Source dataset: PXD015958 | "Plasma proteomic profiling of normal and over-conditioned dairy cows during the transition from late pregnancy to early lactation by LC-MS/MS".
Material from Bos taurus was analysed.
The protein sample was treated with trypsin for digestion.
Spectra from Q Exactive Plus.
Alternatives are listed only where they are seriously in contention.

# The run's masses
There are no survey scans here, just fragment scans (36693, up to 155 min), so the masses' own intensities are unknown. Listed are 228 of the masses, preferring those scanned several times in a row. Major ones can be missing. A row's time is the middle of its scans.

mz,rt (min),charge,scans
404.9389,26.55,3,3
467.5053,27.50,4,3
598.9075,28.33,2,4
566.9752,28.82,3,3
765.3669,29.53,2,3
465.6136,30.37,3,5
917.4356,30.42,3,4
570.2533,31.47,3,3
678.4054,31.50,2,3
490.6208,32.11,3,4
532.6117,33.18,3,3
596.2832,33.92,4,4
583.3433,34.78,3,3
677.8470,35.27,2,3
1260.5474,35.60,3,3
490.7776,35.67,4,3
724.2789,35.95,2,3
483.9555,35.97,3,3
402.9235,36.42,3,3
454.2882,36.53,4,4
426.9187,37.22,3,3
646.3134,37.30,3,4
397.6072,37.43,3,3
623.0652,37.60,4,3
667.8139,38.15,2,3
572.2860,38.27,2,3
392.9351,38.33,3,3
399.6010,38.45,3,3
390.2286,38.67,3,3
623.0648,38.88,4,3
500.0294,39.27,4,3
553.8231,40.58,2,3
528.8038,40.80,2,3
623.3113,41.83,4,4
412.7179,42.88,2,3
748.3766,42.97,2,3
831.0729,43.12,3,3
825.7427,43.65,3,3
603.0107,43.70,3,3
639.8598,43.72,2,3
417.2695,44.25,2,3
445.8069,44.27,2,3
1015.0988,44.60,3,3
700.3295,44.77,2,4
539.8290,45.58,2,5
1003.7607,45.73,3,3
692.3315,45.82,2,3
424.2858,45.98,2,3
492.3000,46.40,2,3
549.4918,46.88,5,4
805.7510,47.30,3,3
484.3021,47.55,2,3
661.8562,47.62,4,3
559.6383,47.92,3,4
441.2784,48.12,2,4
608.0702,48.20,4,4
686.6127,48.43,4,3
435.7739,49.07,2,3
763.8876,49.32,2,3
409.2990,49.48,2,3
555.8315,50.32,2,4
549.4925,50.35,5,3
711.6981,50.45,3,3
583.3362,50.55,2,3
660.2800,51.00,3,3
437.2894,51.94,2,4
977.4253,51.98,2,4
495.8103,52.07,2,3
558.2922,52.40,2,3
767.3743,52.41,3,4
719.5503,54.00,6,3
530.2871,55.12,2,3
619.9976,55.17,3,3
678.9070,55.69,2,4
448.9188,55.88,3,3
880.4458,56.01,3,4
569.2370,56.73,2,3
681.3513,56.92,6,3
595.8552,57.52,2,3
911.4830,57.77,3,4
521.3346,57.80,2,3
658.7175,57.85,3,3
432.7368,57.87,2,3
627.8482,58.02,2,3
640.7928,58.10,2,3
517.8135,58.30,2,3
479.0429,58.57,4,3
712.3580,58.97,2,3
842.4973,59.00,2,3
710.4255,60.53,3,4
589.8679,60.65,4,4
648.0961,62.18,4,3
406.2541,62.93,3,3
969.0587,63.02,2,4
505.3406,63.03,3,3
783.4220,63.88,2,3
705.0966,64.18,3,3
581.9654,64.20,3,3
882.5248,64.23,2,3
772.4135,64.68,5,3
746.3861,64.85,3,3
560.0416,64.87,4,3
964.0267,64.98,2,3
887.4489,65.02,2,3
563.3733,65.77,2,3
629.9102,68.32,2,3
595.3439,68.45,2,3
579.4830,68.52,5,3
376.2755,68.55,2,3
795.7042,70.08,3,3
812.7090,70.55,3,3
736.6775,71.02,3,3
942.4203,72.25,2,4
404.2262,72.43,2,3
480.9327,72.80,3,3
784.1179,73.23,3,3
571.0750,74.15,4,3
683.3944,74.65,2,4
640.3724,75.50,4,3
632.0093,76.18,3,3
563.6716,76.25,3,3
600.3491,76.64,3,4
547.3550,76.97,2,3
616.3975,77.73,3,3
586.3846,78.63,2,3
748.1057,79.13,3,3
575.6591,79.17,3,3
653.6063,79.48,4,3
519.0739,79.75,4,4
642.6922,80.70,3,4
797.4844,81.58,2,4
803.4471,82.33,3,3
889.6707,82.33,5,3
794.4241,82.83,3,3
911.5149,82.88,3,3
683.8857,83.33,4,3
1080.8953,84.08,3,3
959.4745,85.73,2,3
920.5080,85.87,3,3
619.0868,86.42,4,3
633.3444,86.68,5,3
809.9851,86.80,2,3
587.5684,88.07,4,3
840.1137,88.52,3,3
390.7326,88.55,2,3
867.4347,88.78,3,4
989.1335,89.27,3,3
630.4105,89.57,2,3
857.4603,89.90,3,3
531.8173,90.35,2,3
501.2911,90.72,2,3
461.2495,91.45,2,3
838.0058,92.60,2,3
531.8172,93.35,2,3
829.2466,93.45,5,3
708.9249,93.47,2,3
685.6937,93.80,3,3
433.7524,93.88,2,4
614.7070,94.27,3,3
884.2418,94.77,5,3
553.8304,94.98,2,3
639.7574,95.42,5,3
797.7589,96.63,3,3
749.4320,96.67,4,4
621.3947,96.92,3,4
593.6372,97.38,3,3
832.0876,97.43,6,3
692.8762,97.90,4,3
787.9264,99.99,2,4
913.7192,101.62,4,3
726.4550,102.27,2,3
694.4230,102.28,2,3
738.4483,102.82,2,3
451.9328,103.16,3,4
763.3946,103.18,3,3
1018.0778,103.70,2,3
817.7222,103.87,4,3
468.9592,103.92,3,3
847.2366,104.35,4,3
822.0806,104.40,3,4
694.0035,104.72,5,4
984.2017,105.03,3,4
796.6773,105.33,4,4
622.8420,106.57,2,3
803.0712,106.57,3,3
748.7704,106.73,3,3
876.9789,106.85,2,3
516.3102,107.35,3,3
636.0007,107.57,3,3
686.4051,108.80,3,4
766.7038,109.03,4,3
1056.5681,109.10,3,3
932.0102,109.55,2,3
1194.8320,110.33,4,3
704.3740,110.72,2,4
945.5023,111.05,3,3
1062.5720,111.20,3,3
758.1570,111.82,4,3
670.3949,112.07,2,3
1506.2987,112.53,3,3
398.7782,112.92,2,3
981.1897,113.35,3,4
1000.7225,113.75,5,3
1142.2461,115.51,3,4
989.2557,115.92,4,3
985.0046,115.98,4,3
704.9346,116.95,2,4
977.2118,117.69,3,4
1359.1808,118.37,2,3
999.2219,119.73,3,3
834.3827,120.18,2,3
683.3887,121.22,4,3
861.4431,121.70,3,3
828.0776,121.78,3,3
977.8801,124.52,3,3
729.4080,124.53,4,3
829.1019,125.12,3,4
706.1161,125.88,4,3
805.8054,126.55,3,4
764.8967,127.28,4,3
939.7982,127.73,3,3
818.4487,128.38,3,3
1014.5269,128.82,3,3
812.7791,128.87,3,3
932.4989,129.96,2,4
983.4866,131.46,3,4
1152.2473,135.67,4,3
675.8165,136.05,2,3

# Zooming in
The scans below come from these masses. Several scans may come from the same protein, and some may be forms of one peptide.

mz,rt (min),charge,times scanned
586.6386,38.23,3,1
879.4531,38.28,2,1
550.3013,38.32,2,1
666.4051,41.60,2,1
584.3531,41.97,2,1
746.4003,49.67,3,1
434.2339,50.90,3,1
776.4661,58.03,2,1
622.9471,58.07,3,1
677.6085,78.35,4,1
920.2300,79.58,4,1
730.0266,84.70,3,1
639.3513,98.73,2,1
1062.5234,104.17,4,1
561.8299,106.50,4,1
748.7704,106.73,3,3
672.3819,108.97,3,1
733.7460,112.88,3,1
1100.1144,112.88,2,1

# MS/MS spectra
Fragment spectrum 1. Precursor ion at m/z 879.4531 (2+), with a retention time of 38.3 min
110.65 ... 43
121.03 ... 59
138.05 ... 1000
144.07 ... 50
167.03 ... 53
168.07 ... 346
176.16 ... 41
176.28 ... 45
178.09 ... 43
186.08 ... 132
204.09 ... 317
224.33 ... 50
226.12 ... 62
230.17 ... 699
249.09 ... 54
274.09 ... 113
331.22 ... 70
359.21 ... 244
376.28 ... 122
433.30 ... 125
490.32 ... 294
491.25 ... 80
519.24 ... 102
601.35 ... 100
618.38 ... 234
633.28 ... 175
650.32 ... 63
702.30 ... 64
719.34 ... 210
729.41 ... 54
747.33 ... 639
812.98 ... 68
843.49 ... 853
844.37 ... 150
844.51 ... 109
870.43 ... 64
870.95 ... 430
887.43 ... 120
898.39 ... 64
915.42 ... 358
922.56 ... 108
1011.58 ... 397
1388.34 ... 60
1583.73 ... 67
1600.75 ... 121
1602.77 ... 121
Top hit: [+229.1629]-EC[+57.0215]NNPAPQQGGK[+229.1629]
Confidence in the match: near certain, 99%
Protein: Complement component C6 (C6, Q29RU4)
Peak assignments:
- PQ internal, 226.12
- intact tag, 230.17
- a1, 331.22
- b1, 359.21
- y1, 376.28
- y2, 433.30
- y3, 490.32
- a2, 491.25
- b2, 519.24
- y4-NH3, 601.35
- y4, 618.38
- b3, 633.28
- a4, 719.34
- y5-NH3, 729.41
- b4, 747.33
- y6, 843.49
- b5, 844.37
- p-H2O^2, 870.43
- p-NH3^2, 870.95
- a6, 887.43
- b6-NH3, 898.39
- b6, 915.42
- y8, 1011.58

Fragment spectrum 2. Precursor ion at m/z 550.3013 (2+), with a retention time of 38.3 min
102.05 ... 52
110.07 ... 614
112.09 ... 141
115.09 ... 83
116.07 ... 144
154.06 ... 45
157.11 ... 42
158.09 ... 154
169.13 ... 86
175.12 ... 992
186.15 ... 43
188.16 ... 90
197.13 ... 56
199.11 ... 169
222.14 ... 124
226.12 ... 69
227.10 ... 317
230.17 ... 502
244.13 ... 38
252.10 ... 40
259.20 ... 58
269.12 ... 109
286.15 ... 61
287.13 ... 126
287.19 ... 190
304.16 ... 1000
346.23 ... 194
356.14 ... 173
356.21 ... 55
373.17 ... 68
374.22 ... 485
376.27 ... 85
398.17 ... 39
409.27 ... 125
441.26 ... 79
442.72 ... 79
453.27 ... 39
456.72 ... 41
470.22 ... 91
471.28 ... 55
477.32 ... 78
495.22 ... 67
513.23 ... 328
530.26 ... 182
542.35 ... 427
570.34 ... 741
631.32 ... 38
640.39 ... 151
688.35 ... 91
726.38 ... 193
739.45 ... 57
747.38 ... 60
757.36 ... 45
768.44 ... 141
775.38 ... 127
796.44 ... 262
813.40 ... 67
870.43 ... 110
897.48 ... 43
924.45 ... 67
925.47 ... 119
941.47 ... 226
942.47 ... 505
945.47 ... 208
Top hit: [+229.1629]-GSPVPEER
Confidence in the match: near certain, 99%
Protein: Complement component C6 (C6, Q29RU4)
Peak assignments:
- immonium E, 102.05
- immonium R-NH3, 112.09
- y1-H2O, 157.11
- y1-NH3, 158.09
- PV-CO internal, 169.13
- y1, 175.12
- PV internal, 197.13
- PE-CO internal, 199.11
- PE internal, 227.10
- intact tag, 230.17
- a1, 259.20
- y2-H2O, 286.15
- y2-NH3, 287.13
- b1, 287.19
- y2, 304.16
- a2, 346.23
- PEE internal, 356.14
- b2-H2O, 356.21
- b2, 374.22
- b3-H2O, 453.27
- b3, 471.28
- y4-NH3, 513.23
- y4, 530.26
- a4, 542.35
- b4, 570.34
- y6, 726.38
- a6, 768.44
- b6, 796.44
- y7, 813.40
Probably co-isolated: [+229.1629]-EGSQGSHVYTK[+229.1629] (3+, m/z 550.97): y1 376.27, y2 477.32, b4 631.32, y3 640.39, b5 688.35, y4 739.45, b6 775.38

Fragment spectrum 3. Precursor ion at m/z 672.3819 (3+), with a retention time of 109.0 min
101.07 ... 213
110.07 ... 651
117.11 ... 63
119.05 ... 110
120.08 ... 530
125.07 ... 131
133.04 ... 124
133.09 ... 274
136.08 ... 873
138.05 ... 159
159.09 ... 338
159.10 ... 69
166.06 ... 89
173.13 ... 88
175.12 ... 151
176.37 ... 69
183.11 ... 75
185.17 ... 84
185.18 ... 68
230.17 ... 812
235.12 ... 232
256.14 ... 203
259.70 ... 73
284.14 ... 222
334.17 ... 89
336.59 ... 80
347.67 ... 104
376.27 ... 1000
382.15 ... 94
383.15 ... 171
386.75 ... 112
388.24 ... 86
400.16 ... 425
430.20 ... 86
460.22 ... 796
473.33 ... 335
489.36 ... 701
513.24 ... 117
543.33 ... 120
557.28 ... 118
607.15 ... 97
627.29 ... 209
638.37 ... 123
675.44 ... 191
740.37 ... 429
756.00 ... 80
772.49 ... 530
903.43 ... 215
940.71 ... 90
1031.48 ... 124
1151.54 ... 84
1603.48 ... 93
Top hit: DFHINLYQVLPWLK[+229.1629]
Confidence in the match: near certain, 99%
Protein: Complement factor B (CFB, P81187)
Peak assignments:
- immonium Q, 101.07
- immonium H, 110.07
- immonium F, 120.08
- immonium Y, 136.08
- immonium W, 159.09
- intact tag, 230.17
- PW-CO internal, 256.14
- PW internal, 284.14
- y1, 376.27
- b3-H2O, 382.15
- y4^2, 386.75
- b3, 400.16
- y2, 489.36
- b4, 513.24
- b9-NH3^2, 557.28
- b5, 627.29
- y3, 675.44
- b6, 740.37
- y4, 772.49
- b7, 903.43
- b8, 1031.48

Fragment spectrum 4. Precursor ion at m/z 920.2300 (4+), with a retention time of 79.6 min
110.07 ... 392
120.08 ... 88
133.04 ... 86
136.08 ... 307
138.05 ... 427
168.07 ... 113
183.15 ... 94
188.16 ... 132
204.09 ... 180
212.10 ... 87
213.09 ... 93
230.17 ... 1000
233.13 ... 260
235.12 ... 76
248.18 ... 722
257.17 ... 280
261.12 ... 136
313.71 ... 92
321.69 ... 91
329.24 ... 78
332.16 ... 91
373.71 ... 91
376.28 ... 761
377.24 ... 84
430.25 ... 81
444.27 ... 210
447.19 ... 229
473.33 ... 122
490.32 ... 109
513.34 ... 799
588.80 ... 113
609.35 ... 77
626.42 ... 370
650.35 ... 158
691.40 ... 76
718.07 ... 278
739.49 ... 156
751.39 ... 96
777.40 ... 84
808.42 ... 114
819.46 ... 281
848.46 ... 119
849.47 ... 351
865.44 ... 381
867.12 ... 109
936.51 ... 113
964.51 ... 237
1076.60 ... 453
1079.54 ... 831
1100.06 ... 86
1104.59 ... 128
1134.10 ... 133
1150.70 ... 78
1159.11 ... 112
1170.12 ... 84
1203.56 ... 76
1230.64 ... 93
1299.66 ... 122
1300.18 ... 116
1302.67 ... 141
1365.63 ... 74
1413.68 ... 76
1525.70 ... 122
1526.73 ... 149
Top hit: [+229.1629]-FLC[+57.0215]TGGVDPYADPNTC[+57.0215]K[+229.1629]GDSGGPLIIHK[+229.1629] as its M+1 isotope
Confidence in the match: toss-up, 55%
Not ruled out: [+229.1629]-FLC[+57.0215]TGGVDPYADPN[+0.9840]TC[+57.0215]K[+229.1629]GDSGGPLIIHK[+229.1629] - long shot, 20%; none of these - long shot, 25%
The 1 Da shift has two readings: isotope or deamidation.
Protein: Complement factor B (CFB, P81187), if the peptide is right
Peak assignments, taking the likeliest candidate:
- immonium H, 110.07
- immonium F, 120.08
- immonium C(cam), 133.04
- immonium Y, 136.08
- PN internal, 212.10
- DP internal, 213.09
- intact tag, 230.17
- PY-CO internal, 233.13
- y2^2, 257.17
- PY internal, 261.12
- y3^2, 313.71
- PYA internal, 332.16
- y1, 376.28
- b1, 377.24
- DPYA internal, 447.19
- b2, 490.32
- y2, 513.34
- y3, 626.42
- b3, 650.35
- y16^3, 718.07
- y4, 739.49
- b4, 751.39
- b5, 808.42
- b6, 865.44
- a7, 936.51
- b7, 964.51
- y16^2, 1076.60
- b8, 1079.54
- y17^2, 1134.10
- y9, 1150.70
- b12, 1525.70

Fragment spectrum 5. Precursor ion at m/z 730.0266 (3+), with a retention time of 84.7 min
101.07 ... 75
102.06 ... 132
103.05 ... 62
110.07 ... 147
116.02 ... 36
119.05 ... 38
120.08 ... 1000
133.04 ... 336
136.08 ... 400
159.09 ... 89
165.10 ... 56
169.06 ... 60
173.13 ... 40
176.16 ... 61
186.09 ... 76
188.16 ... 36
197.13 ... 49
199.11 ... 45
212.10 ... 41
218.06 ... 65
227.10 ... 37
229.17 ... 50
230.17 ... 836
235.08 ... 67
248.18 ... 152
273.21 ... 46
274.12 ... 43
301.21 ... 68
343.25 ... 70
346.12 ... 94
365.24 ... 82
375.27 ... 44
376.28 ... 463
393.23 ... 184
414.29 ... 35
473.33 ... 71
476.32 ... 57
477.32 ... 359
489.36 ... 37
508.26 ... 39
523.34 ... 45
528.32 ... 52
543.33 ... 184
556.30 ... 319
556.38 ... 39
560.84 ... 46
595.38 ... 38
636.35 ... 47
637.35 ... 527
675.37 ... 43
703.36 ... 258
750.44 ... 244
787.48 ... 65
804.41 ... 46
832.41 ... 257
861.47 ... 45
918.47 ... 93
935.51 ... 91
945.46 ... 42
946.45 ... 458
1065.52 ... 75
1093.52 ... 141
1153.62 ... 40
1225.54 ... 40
Top hit: [+229.1629]-YYFENFC[+57.0215]GQLC[+57.0215]TK[+229.1629]
Confidence in the match: near certain, 99%
Protein: Complement component C6 (C6, Q29RU4)
Peak assignments:
- immonium Q, 101.07
- immonium E, 102.06
- immonium F, 120.08
- immonium C(cam), 133.04
- immonium Y, 136.08
- GQ internal, 186.09
- C[+57.0215]G internal, 218.06
- intact tag, 230.17
- LC[+57.0215] internal, 274.12
- C[+57.0215]GQ internal, 346.12
- a1, 365.24
- y1, 376.28
- b1, 393.23
- y2, 477.32
- b2, 556.30
- y3, 637.35
- a3, 675.37
- b3, 703.36
- y4, 750.44
- a4, 804.41
- b4, 832.41
- y5-NH3, 861.47
- y6, 935.51
- b5, 946.45
- a6, 1065.52
- b6, 1093.52

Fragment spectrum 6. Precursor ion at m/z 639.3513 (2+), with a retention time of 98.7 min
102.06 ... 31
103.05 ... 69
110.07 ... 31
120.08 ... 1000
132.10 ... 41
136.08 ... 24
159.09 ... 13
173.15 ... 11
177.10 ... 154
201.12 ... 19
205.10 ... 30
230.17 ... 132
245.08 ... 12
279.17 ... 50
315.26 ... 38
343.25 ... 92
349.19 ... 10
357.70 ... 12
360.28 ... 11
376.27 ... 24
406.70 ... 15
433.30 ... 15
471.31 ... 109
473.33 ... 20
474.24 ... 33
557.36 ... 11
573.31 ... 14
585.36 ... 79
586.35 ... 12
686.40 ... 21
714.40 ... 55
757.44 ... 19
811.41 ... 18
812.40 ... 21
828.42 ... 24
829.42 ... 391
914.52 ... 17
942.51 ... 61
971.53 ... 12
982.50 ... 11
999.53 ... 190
Top hit: [+229.1629]-LQNEDLGFL
Confidence in the match: near certain, 99%
Protein: Complement factor B (CFB, P81187)
Peak assignments:
- immonium E, 102.06
- immonium F, 120.08
- y1, 132.10
- GF-CO internal, 177.10
- GF internal, 205.10
- intact tag, 230.17
- ED internal, 245.08
- y2, 279.17
- a1, 315.26
- b1, 343.25
- b2, 471.31
- a3, 557.36
- b3, 585.36
- a4, 686.40
- b4, 714.40
- b5-H2O, 811.41
- b5-NH3, 812.40
- b5, 829.42
- a6, 914.52
- b6, 942.51
- a7, 971.53
- b7-NH3, 982.50
- b7, 999.53

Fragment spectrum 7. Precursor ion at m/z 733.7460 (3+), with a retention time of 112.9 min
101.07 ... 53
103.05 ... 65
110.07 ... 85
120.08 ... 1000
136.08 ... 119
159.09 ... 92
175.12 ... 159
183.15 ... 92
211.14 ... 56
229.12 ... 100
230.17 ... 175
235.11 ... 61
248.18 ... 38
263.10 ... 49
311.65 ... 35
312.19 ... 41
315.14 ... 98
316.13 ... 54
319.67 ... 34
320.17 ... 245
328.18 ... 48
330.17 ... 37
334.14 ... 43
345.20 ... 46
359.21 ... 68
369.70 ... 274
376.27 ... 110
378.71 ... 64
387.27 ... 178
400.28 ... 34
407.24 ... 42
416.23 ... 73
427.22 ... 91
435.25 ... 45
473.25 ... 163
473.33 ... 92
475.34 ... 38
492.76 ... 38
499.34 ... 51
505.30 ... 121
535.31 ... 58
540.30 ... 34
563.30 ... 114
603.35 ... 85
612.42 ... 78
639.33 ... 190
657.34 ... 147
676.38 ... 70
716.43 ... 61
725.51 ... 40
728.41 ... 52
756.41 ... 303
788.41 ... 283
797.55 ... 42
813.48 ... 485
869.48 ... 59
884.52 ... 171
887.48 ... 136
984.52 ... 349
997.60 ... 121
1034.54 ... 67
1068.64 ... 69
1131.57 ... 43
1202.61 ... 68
Top hit: [+229.1629]-ENPSVIDFALAPITDLVR
Confidence in the match: near certain, 99%
Protein: Complement component C6 (C6, Q29RU4)
Peak assignments:
- immonium F, 120.08
- y1, 175.12
- PI-CO internal, 183.15
- PI internal, 211.14
- ID internal, 229.12
- intact tag, 230.17
- DF-CO internal, 235.11
- DF internal, 263.10
- PIT internal, 312.19
- VID internal, 328.18
- ITD internal, 330.17
- DFA internal, 334.14
- b1, 359.21
- y3, 387.27
- y7^2, 407.24
- PITD internal, 427.22
- b2, 473.25
- PITDL internal, 540.30
- y5, 603.35
- b4-H2O, 639.33
- b4, 657.34
- y6, 716.43
- a5, 728.41
- b5, 756.41
- y7, 813.48
- y8, 884.52
- b7, 984.52
- y9, 997.60
- y10, 1068.64
- b8, 1131.57

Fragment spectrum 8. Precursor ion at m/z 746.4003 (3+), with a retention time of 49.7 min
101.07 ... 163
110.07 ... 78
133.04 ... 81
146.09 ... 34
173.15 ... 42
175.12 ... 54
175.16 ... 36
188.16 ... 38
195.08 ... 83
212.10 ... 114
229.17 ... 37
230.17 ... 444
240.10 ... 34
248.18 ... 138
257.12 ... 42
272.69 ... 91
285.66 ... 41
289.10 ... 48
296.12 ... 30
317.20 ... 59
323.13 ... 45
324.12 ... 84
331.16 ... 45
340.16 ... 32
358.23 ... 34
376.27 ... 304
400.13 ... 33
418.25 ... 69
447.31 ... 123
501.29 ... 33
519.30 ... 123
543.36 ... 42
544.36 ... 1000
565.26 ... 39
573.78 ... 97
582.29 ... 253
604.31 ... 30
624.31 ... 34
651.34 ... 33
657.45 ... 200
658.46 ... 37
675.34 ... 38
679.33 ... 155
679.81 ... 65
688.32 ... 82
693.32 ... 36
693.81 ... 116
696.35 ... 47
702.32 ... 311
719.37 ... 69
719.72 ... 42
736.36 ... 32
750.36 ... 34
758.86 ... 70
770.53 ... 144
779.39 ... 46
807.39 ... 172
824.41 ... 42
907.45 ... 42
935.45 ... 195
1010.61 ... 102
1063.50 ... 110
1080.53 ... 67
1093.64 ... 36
Top hit: [+229.1629]-STTC[+57.0215]QQQM[+15.9949]QELLPAK[+229.1629]
Confidence in the match: very likely, 90%
Protein: Complement factor B (CFB, P81187)
Peak assignments:
- immonium Q, 101.07
- immonium C(cam), 133.04
- intact tag, 230.17
- QQ internal, 257.12
- y3^2, 272.69
- C[+57.0215]Q internal, 289.10
- b1, 317.20
- y1, 376.27
- b2, 418.25
- y2, 447.31
- b3-H2O, 501.29
- b3, 519.30
- y3, 544.36
- y4, 657.45
- b4, 679.33
- y5, 770.53
- a5, 779.39
- b5, 807.39
- a6, 907.45
- b6, 935.45
- y7-NH3, 1010.61
- b7, 1063.50

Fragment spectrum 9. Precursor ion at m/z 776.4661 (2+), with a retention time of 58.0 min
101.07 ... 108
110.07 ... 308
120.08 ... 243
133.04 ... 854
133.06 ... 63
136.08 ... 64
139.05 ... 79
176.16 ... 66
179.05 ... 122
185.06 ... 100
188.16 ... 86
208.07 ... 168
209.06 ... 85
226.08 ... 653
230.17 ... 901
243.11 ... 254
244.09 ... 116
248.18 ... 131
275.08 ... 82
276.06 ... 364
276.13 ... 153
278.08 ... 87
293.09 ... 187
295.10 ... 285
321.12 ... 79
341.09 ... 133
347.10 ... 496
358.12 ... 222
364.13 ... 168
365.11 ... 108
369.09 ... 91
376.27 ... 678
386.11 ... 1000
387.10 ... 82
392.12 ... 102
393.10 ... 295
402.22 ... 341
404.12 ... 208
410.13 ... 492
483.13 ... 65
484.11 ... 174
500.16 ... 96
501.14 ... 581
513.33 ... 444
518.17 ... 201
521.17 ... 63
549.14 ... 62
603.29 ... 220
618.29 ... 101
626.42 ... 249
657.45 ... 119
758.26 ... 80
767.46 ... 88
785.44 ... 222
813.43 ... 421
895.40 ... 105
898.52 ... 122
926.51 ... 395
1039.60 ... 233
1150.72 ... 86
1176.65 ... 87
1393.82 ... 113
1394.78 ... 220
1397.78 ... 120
Top hit: [+229.1629]-GDSGGPLIIHK[+229.1629]
Confidence in the match: near certain, 99%
Protein: Complement factor B (CFB, P81187)
Peak assignments:
- immonium H, 110.07
- intact tag, 230.17
- y1, 376.27
- b2, 402.22
- y2, 513.33
- b5, 603.29
- y3, 626.42
- p-H2O^2, 767.46
- a7, 785.44
- b7, 813.43
- a8, 898.52
- b8, 926.51
- b9, 1039.60
- b10, 1176.65

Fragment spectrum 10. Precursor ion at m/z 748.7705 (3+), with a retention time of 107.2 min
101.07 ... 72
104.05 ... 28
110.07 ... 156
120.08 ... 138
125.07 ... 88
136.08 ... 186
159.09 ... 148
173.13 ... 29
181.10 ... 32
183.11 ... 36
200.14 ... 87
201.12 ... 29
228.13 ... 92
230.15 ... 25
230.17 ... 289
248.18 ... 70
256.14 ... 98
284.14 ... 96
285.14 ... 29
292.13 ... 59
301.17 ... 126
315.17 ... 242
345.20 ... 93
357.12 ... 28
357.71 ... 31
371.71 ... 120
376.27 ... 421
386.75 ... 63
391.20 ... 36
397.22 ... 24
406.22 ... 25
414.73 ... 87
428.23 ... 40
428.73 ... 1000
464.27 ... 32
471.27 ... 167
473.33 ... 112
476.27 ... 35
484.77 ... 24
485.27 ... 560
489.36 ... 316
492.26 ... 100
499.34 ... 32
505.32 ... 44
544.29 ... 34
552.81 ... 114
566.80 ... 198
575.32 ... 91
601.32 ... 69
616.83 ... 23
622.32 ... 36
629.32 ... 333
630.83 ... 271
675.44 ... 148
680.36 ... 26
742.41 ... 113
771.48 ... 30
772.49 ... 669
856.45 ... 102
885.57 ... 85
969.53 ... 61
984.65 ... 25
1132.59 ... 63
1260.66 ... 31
Relative to scan 3, the neutral mass is about 229.17 Da heavier. The peaks in common include that scan's y1, y2, y3, y4 and y4^2. Moved by the same mass: scan 3's b3 to 629.32, b4 to 742.41, b5 to 856.45, b6 to 969.53, b7 to 1132.59.
Top hit: [+229.1629]-DFHINLYQVLPWLK[+229.1629]
Confidence in the match: near certain, 99%
Protein: Complement factor B (CFB, P81187)
Peak assignments:
- immonium Q, 101.07
- immonium H, 110.07
- immonium F, 120.08
- immonium Y, 136.08
- immonium W, 159.09
- IN-CO internal, 200.14
- IN internal, 228.13
- intact tag, 230.17
- PW-CO internal, 256.14
- PW internal, 284.14
- FH internal, 285.14
- YQ internal, 292.13
- b3^2, 315.17
- b1, 345.20
- b4^2, 371.71
- y1, 376.27
- y4^2, 386.75
- NLY internal, 391.20
- LPW internal, 397.22
- b5^2, 428.73
- a2, 464.27
- b6-H2O^2, 476.27
- b6^2, 485.27
- y2, 489.36
- b2, 492.26
- b7^2, 566.80
- a3, 601.32
- b8-NH3^2, 622.32
- b3, 629.32
- b8^2, 630.83
- y3, 675.44
- b9^2, 680.36
- b4, 742.41
- y4, 772.49
- b5, 856.45
- y5, 885.57
- b6, 969.53
- y6, 984.65
- b7, 1132.59
- b8, 1260.66

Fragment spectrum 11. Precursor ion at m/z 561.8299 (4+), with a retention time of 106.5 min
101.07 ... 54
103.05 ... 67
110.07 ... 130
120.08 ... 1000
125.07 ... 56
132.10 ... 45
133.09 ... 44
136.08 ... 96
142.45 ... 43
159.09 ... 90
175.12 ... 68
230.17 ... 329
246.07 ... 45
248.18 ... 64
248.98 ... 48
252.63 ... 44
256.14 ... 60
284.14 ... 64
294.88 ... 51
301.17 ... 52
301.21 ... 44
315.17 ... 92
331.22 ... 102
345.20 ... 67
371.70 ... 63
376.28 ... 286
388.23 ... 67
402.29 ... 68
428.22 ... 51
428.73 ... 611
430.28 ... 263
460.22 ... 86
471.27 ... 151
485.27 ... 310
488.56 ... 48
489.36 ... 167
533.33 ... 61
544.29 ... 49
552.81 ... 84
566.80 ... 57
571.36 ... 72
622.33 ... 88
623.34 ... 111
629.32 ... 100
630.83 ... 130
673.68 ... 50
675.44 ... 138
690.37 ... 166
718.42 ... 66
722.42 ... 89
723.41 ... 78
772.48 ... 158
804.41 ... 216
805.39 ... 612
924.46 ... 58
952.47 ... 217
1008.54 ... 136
The same neutral mass as scan 10, in a different charge state. Recurring here: that scan's b5^2, b6^2, b7^2, b8^2, y1, y2, y3 and y4.
Top hit: [+229.1629]-DFHINLYQVLPWLK[+229.1629]
Confidence in the match: near certain, 99%
Protein: Complement factor B (CFB, P81187)
Peak assignments:
- immonium Q, 101.07
- immonium H, 110.07
- immonium F, 120.08
- immonium Y, 136.08
- immonium W, 159.09
- intact tag, 230.17
- PW-CO internal, 256.14
- PW internal, 284.14
- b3^2, 315.17
- b1, 345.20
- b4^2, 371.70
- y1, 376.28
- b5^2, 428.73
- b6^2, 485.27
- y2, 489.36
- b7^2, 566.80
- b3, 629.32
- b8^2, 630.83
- y3, 675.44
- y4, 772.48

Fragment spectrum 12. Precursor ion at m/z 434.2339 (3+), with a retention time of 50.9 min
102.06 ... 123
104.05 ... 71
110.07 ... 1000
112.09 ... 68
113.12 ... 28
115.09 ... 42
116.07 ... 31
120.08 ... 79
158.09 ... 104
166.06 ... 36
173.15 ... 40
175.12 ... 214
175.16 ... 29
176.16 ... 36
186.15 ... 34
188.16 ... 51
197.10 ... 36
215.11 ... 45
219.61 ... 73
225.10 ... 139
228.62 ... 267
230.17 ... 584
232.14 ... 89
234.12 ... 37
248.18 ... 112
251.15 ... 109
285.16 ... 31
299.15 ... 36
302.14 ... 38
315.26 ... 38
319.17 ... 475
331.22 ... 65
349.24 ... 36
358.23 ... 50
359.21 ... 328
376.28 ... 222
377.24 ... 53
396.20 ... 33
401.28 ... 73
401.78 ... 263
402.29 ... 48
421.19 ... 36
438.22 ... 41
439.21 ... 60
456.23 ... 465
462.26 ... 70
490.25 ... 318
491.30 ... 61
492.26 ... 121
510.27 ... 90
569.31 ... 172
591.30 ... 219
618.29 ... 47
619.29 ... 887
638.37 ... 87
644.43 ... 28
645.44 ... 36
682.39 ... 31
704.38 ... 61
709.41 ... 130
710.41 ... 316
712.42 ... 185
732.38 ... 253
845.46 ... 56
Top hit: [+229.1629]-EMEILHSGR
Confidence in the match: near certain, 99%
Protein: Complement component C6 (C6, Q29RU4)
Peak assignments:
- immonium E, 102.06
- immonium M, 104.05
- immonium H, 110.07
- immonium R-NH3, 112.09
- y1-NH3, 158.09
- y1, 175.12
- HS-CO internal, 197.10
- y2-NH3, 215.11
- y4-H2O^2, 219.61
- HS internal, 225.10
- y4^2, 228.62
- intact tag, 230.17
- y2, 232.14
- LH internal, 251.15
- y5^2, 285.16
- y3-NH3, 302.14
- y3, 319.17
- a1, 331.22
- b1, 359.21
- y4-H2O, 438.22
- y4-NH3, 439.21
- y4, 456.23
- a2, 462.26
- b2, 490.25
- y5, 569.31
- a3, 591.30
- b3, 619.29
- y6, 682.39
- a4, 704.38
- b4, 732.38
- b5, 845.46

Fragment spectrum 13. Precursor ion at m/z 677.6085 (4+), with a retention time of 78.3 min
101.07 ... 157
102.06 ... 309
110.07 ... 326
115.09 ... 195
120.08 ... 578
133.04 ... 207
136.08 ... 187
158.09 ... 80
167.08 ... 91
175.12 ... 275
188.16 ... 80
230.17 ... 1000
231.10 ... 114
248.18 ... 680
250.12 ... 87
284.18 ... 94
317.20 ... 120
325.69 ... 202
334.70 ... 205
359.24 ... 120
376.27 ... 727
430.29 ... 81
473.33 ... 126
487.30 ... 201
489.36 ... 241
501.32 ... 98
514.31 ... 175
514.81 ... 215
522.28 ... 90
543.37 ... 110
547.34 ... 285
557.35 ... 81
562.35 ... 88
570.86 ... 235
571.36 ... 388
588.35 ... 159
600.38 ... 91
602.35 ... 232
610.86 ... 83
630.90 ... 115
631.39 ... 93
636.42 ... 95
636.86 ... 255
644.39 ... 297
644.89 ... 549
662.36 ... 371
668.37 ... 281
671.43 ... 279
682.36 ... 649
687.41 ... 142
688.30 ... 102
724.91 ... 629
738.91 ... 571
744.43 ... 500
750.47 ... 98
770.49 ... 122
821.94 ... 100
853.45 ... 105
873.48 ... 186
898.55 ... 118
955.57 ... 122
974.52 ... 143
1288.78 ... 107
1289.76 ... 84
Top hit: [+229.1629]-YETTIRPIC[+57.0215]LPC[+57.0215]TEGSIQALR
Confidence in the match: near certain, 99%
Protein: Complement factor B (CFB, P81187)
Peak assignments:
- immonium Q, 101.07
- immonium E, 102.06
- immonium C(cam), 133.04
- immonium Y, 136.08
- y1-NH3, 158.09
- y1, 175.12
- intact tag, 230.17
- y4, 487.30
- b2, 522.28
- y5, 600.38
- b8^2, 602.35
- b9^2, 682.36
- y6, 687.41
- b10^2, 738.91
- y7, 744.43
- y8, 873.48
- y9, 974.52

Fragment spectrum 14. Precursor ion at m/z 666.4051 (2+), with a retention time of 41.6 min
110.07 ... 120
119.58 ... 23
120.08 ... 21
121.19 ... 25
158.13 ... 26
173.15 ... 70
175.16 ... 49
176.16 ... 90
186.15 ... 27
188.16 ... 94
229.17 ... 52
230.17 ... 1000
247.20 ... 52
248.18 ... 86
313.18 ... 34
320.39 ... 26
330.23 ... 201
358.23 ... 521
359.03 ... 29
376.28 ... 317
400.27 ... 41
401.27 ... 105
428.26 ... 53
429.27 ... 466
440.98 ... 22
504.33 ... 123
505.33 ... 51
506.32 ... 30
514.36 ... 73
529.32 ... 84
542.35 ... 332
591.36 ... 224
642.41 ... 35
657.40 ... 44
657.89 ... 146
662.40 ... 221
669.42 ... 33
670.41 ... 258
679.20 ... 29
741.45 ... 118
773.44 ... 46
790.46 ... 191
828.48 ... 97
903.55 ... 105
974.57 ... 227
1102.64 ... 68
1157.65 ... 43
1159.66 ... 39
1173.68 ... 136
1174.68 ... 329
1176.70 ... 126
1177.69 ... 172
Top hit: [+229.1629]-QAIQASQK[+229.1629]
Confidence in the match: near certain, 99%
Protein: Complement component C6 (C6, Q29RU4)
Peak assignments:
- intact tag, 230.17
- AIQ internal, 313.18
- a1, 330.23
- b1, 358.23
- y1, 376.28
- a2, 401.27
- b2, 429.27
- y2, 504.33
- a3, 514.36
- b3, 542.35
- y3, 591.36
- a4, 642.41
- p-H2O^2, 657.40
- p-NH3^2, 657.89
- y4, 662.40
- b4, 670.41
- b5, 741.45
- y5-NH3, 773.44
- y5, 790.46
- b6, 828.48
- y6, 903.55
- y7, 974.57

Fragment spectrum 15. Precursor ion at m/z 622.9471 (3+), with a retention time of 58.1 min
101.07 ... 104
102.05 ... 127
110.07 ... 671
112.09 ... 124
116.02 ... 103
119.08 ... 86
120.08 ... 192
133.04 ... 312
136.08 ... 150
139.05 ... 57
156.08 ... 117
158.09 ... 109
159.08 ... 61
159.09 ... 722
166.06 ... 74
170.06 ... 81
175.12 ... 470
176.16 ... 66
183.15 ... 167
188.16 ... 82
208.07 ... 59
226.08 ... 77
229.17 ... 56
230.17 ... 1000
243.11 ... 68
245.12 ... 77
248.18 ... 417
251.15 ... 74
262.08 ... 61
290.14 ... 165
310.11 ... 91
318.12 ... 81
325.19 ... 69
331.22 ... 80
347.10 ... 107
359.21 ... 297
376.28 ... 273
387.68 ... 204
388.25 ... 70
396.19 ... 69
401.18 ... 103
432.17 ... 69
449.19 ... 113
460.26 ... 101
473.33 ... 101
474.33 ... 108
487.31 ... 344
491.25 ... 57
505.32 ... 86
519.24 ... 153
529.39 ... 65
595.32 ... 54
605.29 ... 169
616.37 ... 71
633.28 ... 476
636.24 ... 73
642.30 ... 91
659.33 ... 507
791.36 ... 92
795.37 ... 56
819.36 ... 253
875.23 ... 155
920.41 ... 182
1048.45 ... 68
Top hit: [+229.1629]-EC[+57.0215]NWQTC[+57.0215]PINC[+57.0215]R
Confidence in the match: near certain, 99%
Protein: Complement component C6 (C6, Q29RU4)
Peak assignments:
- immonium Q, 101.07
- immonium E, 102.05
- immonium R-NH3, 112.09
- immonium C(cam), 133.04
- y1-NH3, 158.09
- immonium W, 159.09
- y1, 175.12
- intact tag, 230.17
- y2-NH3, 318.12
- PIN internal, 325.19
- a1, 331.22
- b1, 359.21
- y3-NH3, 432.17
- y3, 449.19
- a2, 491.25
- b2, 519.24
- a3, 605.29
- b3, 633.28
- y5-NH3, 642.30
- y5, 659.33
- a4, 791.36
- b4, 819.36
- y7, 920.41

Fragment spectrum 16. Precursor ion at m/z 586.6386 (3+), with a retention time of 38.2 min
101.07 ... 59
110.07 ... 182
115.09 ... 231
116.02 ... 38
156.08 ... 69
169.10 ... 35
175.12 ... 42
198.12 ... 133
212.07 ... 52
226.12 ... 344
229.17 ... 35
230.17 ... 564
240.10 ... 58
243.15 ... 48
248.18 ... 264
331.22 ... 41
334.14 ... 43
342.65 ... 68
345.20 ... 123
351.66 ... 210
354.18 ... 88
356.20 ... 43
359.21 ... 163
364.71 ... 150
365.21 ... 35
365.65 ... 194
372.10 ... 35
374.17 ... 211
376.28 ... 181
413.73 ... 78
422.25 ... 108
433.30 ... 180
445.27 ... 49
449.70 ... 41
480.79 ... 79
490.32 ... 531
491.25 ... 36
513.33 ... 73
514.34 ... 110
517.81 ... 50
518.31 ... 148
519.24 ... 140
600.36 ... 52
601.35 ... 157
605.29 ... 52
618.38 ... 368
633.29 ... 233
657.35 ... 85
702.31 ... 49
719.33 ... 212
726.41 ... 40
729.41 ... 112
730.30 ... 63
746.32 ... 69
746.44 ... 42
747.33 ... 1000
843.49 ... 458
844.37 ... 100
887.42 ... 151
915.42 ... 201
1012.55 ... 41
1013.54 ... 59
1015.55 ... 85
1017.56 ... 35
The same neutral mass as scan 1, in a different charge state and at about the same time. The peaks in common include scan 1's b4, b5, b6, y1, y2, y3, y4 and y6.
Top hit: [+229.1629]-EC[+57.0215]NNPAPQQGGK[+229.1629]
Confidence in the match: near certain, 99%
Protein: Complement component C6 (C6, Q29RU4)
Peak assignments:
- immonium Q, 101.07
- PA internal, 169.10
- PQ-CO internal, 198.12
- PQ internal, 226.12
- intact tag, 230.17
- a1, 331.22
- PQQ internal, 354.18
- b1, 359.21
- y5-NH3^2, 365.21
- y1, 376.28
- y6-NH3^2, 413.73
- y6^2, 422.25
- y2, 433.30
- y3, 490.32
- a2, 491.25
- b2, 519.24
- y4-H2O, 600.36
- y4-NH3, 601.35
- a3, 605.29
- y4, 618.38
- b3, 633.29
- a4, 719.33
- y5-NH3, 729.41
- b4-NH3, 730.30
- y5, 746.44
- b4, 747.33
- y6, 843.49
- b5, 844.37
- a6, 887.42
- b6, 915.42

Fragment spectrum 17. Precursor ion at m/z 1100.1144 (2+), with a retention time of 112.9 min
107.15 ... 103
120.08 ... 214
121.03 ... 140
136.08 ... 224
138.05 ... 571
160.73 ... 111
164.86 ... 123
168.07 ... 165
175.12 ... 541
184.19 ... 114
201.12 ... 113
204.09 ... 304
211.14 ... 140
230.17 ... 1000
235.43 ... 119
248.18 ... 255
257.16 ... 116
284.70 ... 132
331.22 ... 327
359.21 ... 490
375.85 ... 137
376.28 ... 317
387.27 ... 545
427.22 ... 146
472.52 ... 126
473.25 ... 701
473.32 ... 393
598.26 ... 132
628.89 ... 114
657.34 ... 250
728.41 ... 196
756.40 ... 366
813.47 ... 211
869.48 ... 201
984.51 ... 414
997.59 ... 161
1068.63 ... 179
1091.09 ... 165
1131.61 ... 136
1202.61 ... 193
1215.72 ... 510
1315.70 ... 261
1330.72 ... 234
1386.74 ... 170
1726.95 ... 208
The same neutral mass as scan 7, at another charge and at about the same time. Recurring here: scan 7's b4, b5, b7, y1, y3, y7, y9 and y10.
Top hit: [+229.1629]-ENPSVIDFALAPITDLVR
Confidence in the match: near certain, 99%
Protein: Complement component C6 (C6, Q29RU4)
Peak assignments:
- immonium F, 120.08
- y1, 175.12
- PI internal, 211.14
- intact tag, 230.17
- y2-NH3, 257.16
- a1, 331.22
- b1, 359.21
- y3, 387.27
- b2, 473.25
- b4, 657.34
- a5, 728.41
- b5, 756.40
- y7, 813.47
- b6, 869.48
- b7, 984.51
- y9, 997.59
- y10, 1068.63
- p-H2O^2, 1091.09
- b9, 1202.61
- y11, 1215.72
- b10, 1315.70
- y12, 1330.72
- b11, 1386.74
- y16, 1726.95

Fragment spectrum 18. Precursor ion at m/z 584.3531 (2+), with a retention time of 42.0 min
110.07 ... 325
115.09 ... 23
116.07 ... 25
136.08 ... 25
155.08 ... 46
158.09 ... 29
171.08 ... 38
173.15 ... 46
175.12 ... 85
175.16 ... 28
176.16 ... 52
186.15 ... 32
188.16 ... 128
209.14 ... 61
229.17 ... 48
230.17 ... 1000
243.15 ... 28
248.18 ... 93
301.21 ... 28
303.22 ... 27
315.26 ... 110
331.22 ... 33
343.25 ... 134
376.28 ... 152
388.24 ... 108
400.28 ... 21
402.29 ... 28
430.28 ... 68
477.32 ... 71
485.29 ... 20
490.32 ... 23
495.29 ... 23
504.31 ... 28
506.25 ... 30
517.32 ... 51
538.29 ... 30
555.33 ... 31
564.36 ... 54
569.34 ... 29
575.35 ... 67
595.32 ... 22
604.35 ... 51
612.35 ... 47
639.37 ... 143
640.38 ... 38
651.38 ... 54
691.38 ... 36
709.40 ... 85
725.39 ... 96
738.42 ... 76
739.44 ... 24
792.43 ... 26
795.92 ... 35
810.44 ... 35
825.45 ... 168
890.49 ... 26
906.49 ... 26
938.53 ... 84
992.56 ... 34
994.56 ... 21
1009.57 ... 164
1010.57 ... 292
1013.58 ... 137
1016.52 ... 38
Top hit: [+229.1629]-LSSSSTK[+229.1629]
Confidence in the match: near certain, 99%
Protein: Complement component C6 (C6, Q29RU4)
Peak assignments:
- intact tag, 230.17
- a1, 315.26
- b1, 343.25
- y1, 376.28
- a2, 402.29
- b2, 430.28
- y2, 477.32
- b3, 517.32
- y3, 564.36
- p-H2O^2, 575.35
- b4, 604.35
- y4, 651.38
- b5, 691.38
- y5, 738.42
- b6, 792.43
- y6, 825.45

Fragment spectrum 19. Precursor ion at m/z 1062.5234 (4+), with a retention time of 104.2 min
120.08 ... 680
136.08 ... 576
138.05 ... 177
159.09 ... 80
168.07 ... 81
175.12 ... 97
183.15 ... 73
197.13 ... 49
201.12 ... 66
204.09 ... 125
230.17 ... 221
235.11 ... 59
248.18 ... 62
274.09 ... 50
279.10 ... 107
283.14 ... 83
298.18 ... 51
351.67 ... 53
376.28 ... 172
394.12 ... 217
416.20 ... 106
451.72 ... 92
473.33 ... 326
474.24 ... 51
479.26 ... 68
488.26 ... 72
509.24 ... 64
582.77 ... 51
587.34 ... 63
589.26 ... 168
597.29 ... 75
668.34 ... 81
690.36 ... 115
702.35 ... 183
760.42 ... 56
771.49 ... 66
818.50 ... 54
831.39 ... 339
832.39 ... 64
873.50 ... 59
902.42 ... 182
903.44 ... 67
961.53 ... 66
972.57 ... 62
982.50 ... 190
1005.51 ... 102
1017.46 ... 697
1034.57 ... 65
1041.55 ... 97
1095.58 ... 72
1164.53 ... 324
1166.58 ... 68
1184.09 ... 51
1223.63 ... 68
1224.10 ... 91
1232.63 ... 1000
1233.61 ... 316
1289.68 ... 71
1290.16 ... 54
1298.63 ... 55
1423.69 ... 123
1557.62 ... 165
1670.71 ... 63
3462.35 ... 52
Top hit: [+229.1629]-EDDLEADFYDDLIPLEDNK[+229.1629]DQEALGSGLATSSFR
Confidence in the match: near certain, 99%
Protein: Complement component C6 (C6, Q29RU4)
Peak assignments:
- immonium F, 120.08
- immonium Y, 136.08
- y1, 175.12
- intact tag, 230.17
- SF internal, 235.11
- YD internal, 279.10
- YDD internal, 394.12
- b2, 474.24
- b3, 589.26
- y5, 597.29
- y6, 668.34
- b4, 702.35
- b5, 831.39
- b6, 902.42
- y10, 982.50
- y17^2, 1005.51
- b7, 1017.46
- y11, 1095.58
- b8, 1164.53
- y20^2, 1184.09
- y21-H2O^2, 1223.63
- y21-NH3^2, 1224.10
- y21^2, 1232.63
- y14, 1423.69
- b11, 1557.62
- b12, 1670.71

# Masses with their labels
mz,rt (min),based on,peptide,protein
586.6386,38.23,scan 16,[+229.1629]-EC[+57.0215]NNPAPQQGGK[+229.1629],C6
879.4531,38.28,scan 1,[+229.1629]-EC[+57.0215]NNPAPQQGGK[+229.1629],C6
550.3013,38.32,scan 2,[+229.1629]-GSPVPEER,C6
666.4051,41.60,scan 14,[+229.1629]-QAIQASQK[+229.1629],C6
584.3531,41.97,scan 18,[+229.1629]-LSSSSTK[+229.1629],C6
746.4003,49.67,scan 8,[+229.1629]-STTC[+57.0215]QQQM[+15.9949]QELLPAK[+229.1629],CFB
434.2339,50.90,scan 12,[+229.1629]-EMEILHSGR,C6
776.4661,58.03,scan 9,[+229.1629]-GDSGGPLIIHK[+229.1629],CFB
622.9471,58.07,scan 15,[+229.1629]-EC[+57.0215]NWQTC[+57.0215]PINC[+57.0215]R,C6
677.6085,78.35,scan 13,[+229.1629]-YETTIRPIC[+57.0215]LPC[+57.0215]TEGSIQALR,CFB
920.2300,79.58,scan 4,[+229.1629]-FLC[+57.0215]TGGVDPYADPNTC[+57.0215]K[+229.1629]GDSGGPLIIHK[+229.1629] as its M+1 isotope (uncertain),"CFB, if the peptide is right"
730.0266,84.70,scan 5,[+229.1629]-YYFENFC[+57.0215]GQLC[+57.0215]TK[+229.1629],C6
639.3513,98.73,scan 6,[+229.1629]-LQNEDLGFL,CFB
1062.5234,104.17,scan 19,[+229.1629]-EDDLEADFYDDLIPLEDNK[+229.1629]DQEALGSGLATSSFR,C6
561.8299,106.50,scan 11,[+229.1629]-DFHINLYQVLPWLK[+229.1629],CFB
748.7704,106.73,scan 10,[+229.1629]-DFHINLYQVLPWLK[+229.1629],CFB
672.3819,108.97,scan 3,DFHINLYQVLPWLK[+229.1629],CFB
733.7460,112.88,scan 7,[+229.1629]-ENPSVIDFALAPITDLVR,C6
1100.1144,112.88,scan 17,[+229.1629]-ENPSVIDFALAPITDLVR,C6

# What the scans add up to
- Scans 1, 2, 5, 7, 12, 14, 15, 16, 17, 18 and 19: 9 peptides of Complement component C6 (C6, Q29RU4). These scans cover residues 55-67, 72-83, 247-280, 301-308, 460-467, 478-495, 588-599, 852-858 and 923-931 of its 932 residues.
- Scans 3, 6, 8, 9, 10, 11 and 13: 5 peptides of Complement factor B (CFB, P81187). These scans cover residues 588-608, 612-626, 697-707, 737-750 and 753-761 of its 761 residues. Scan 4 may belong here too.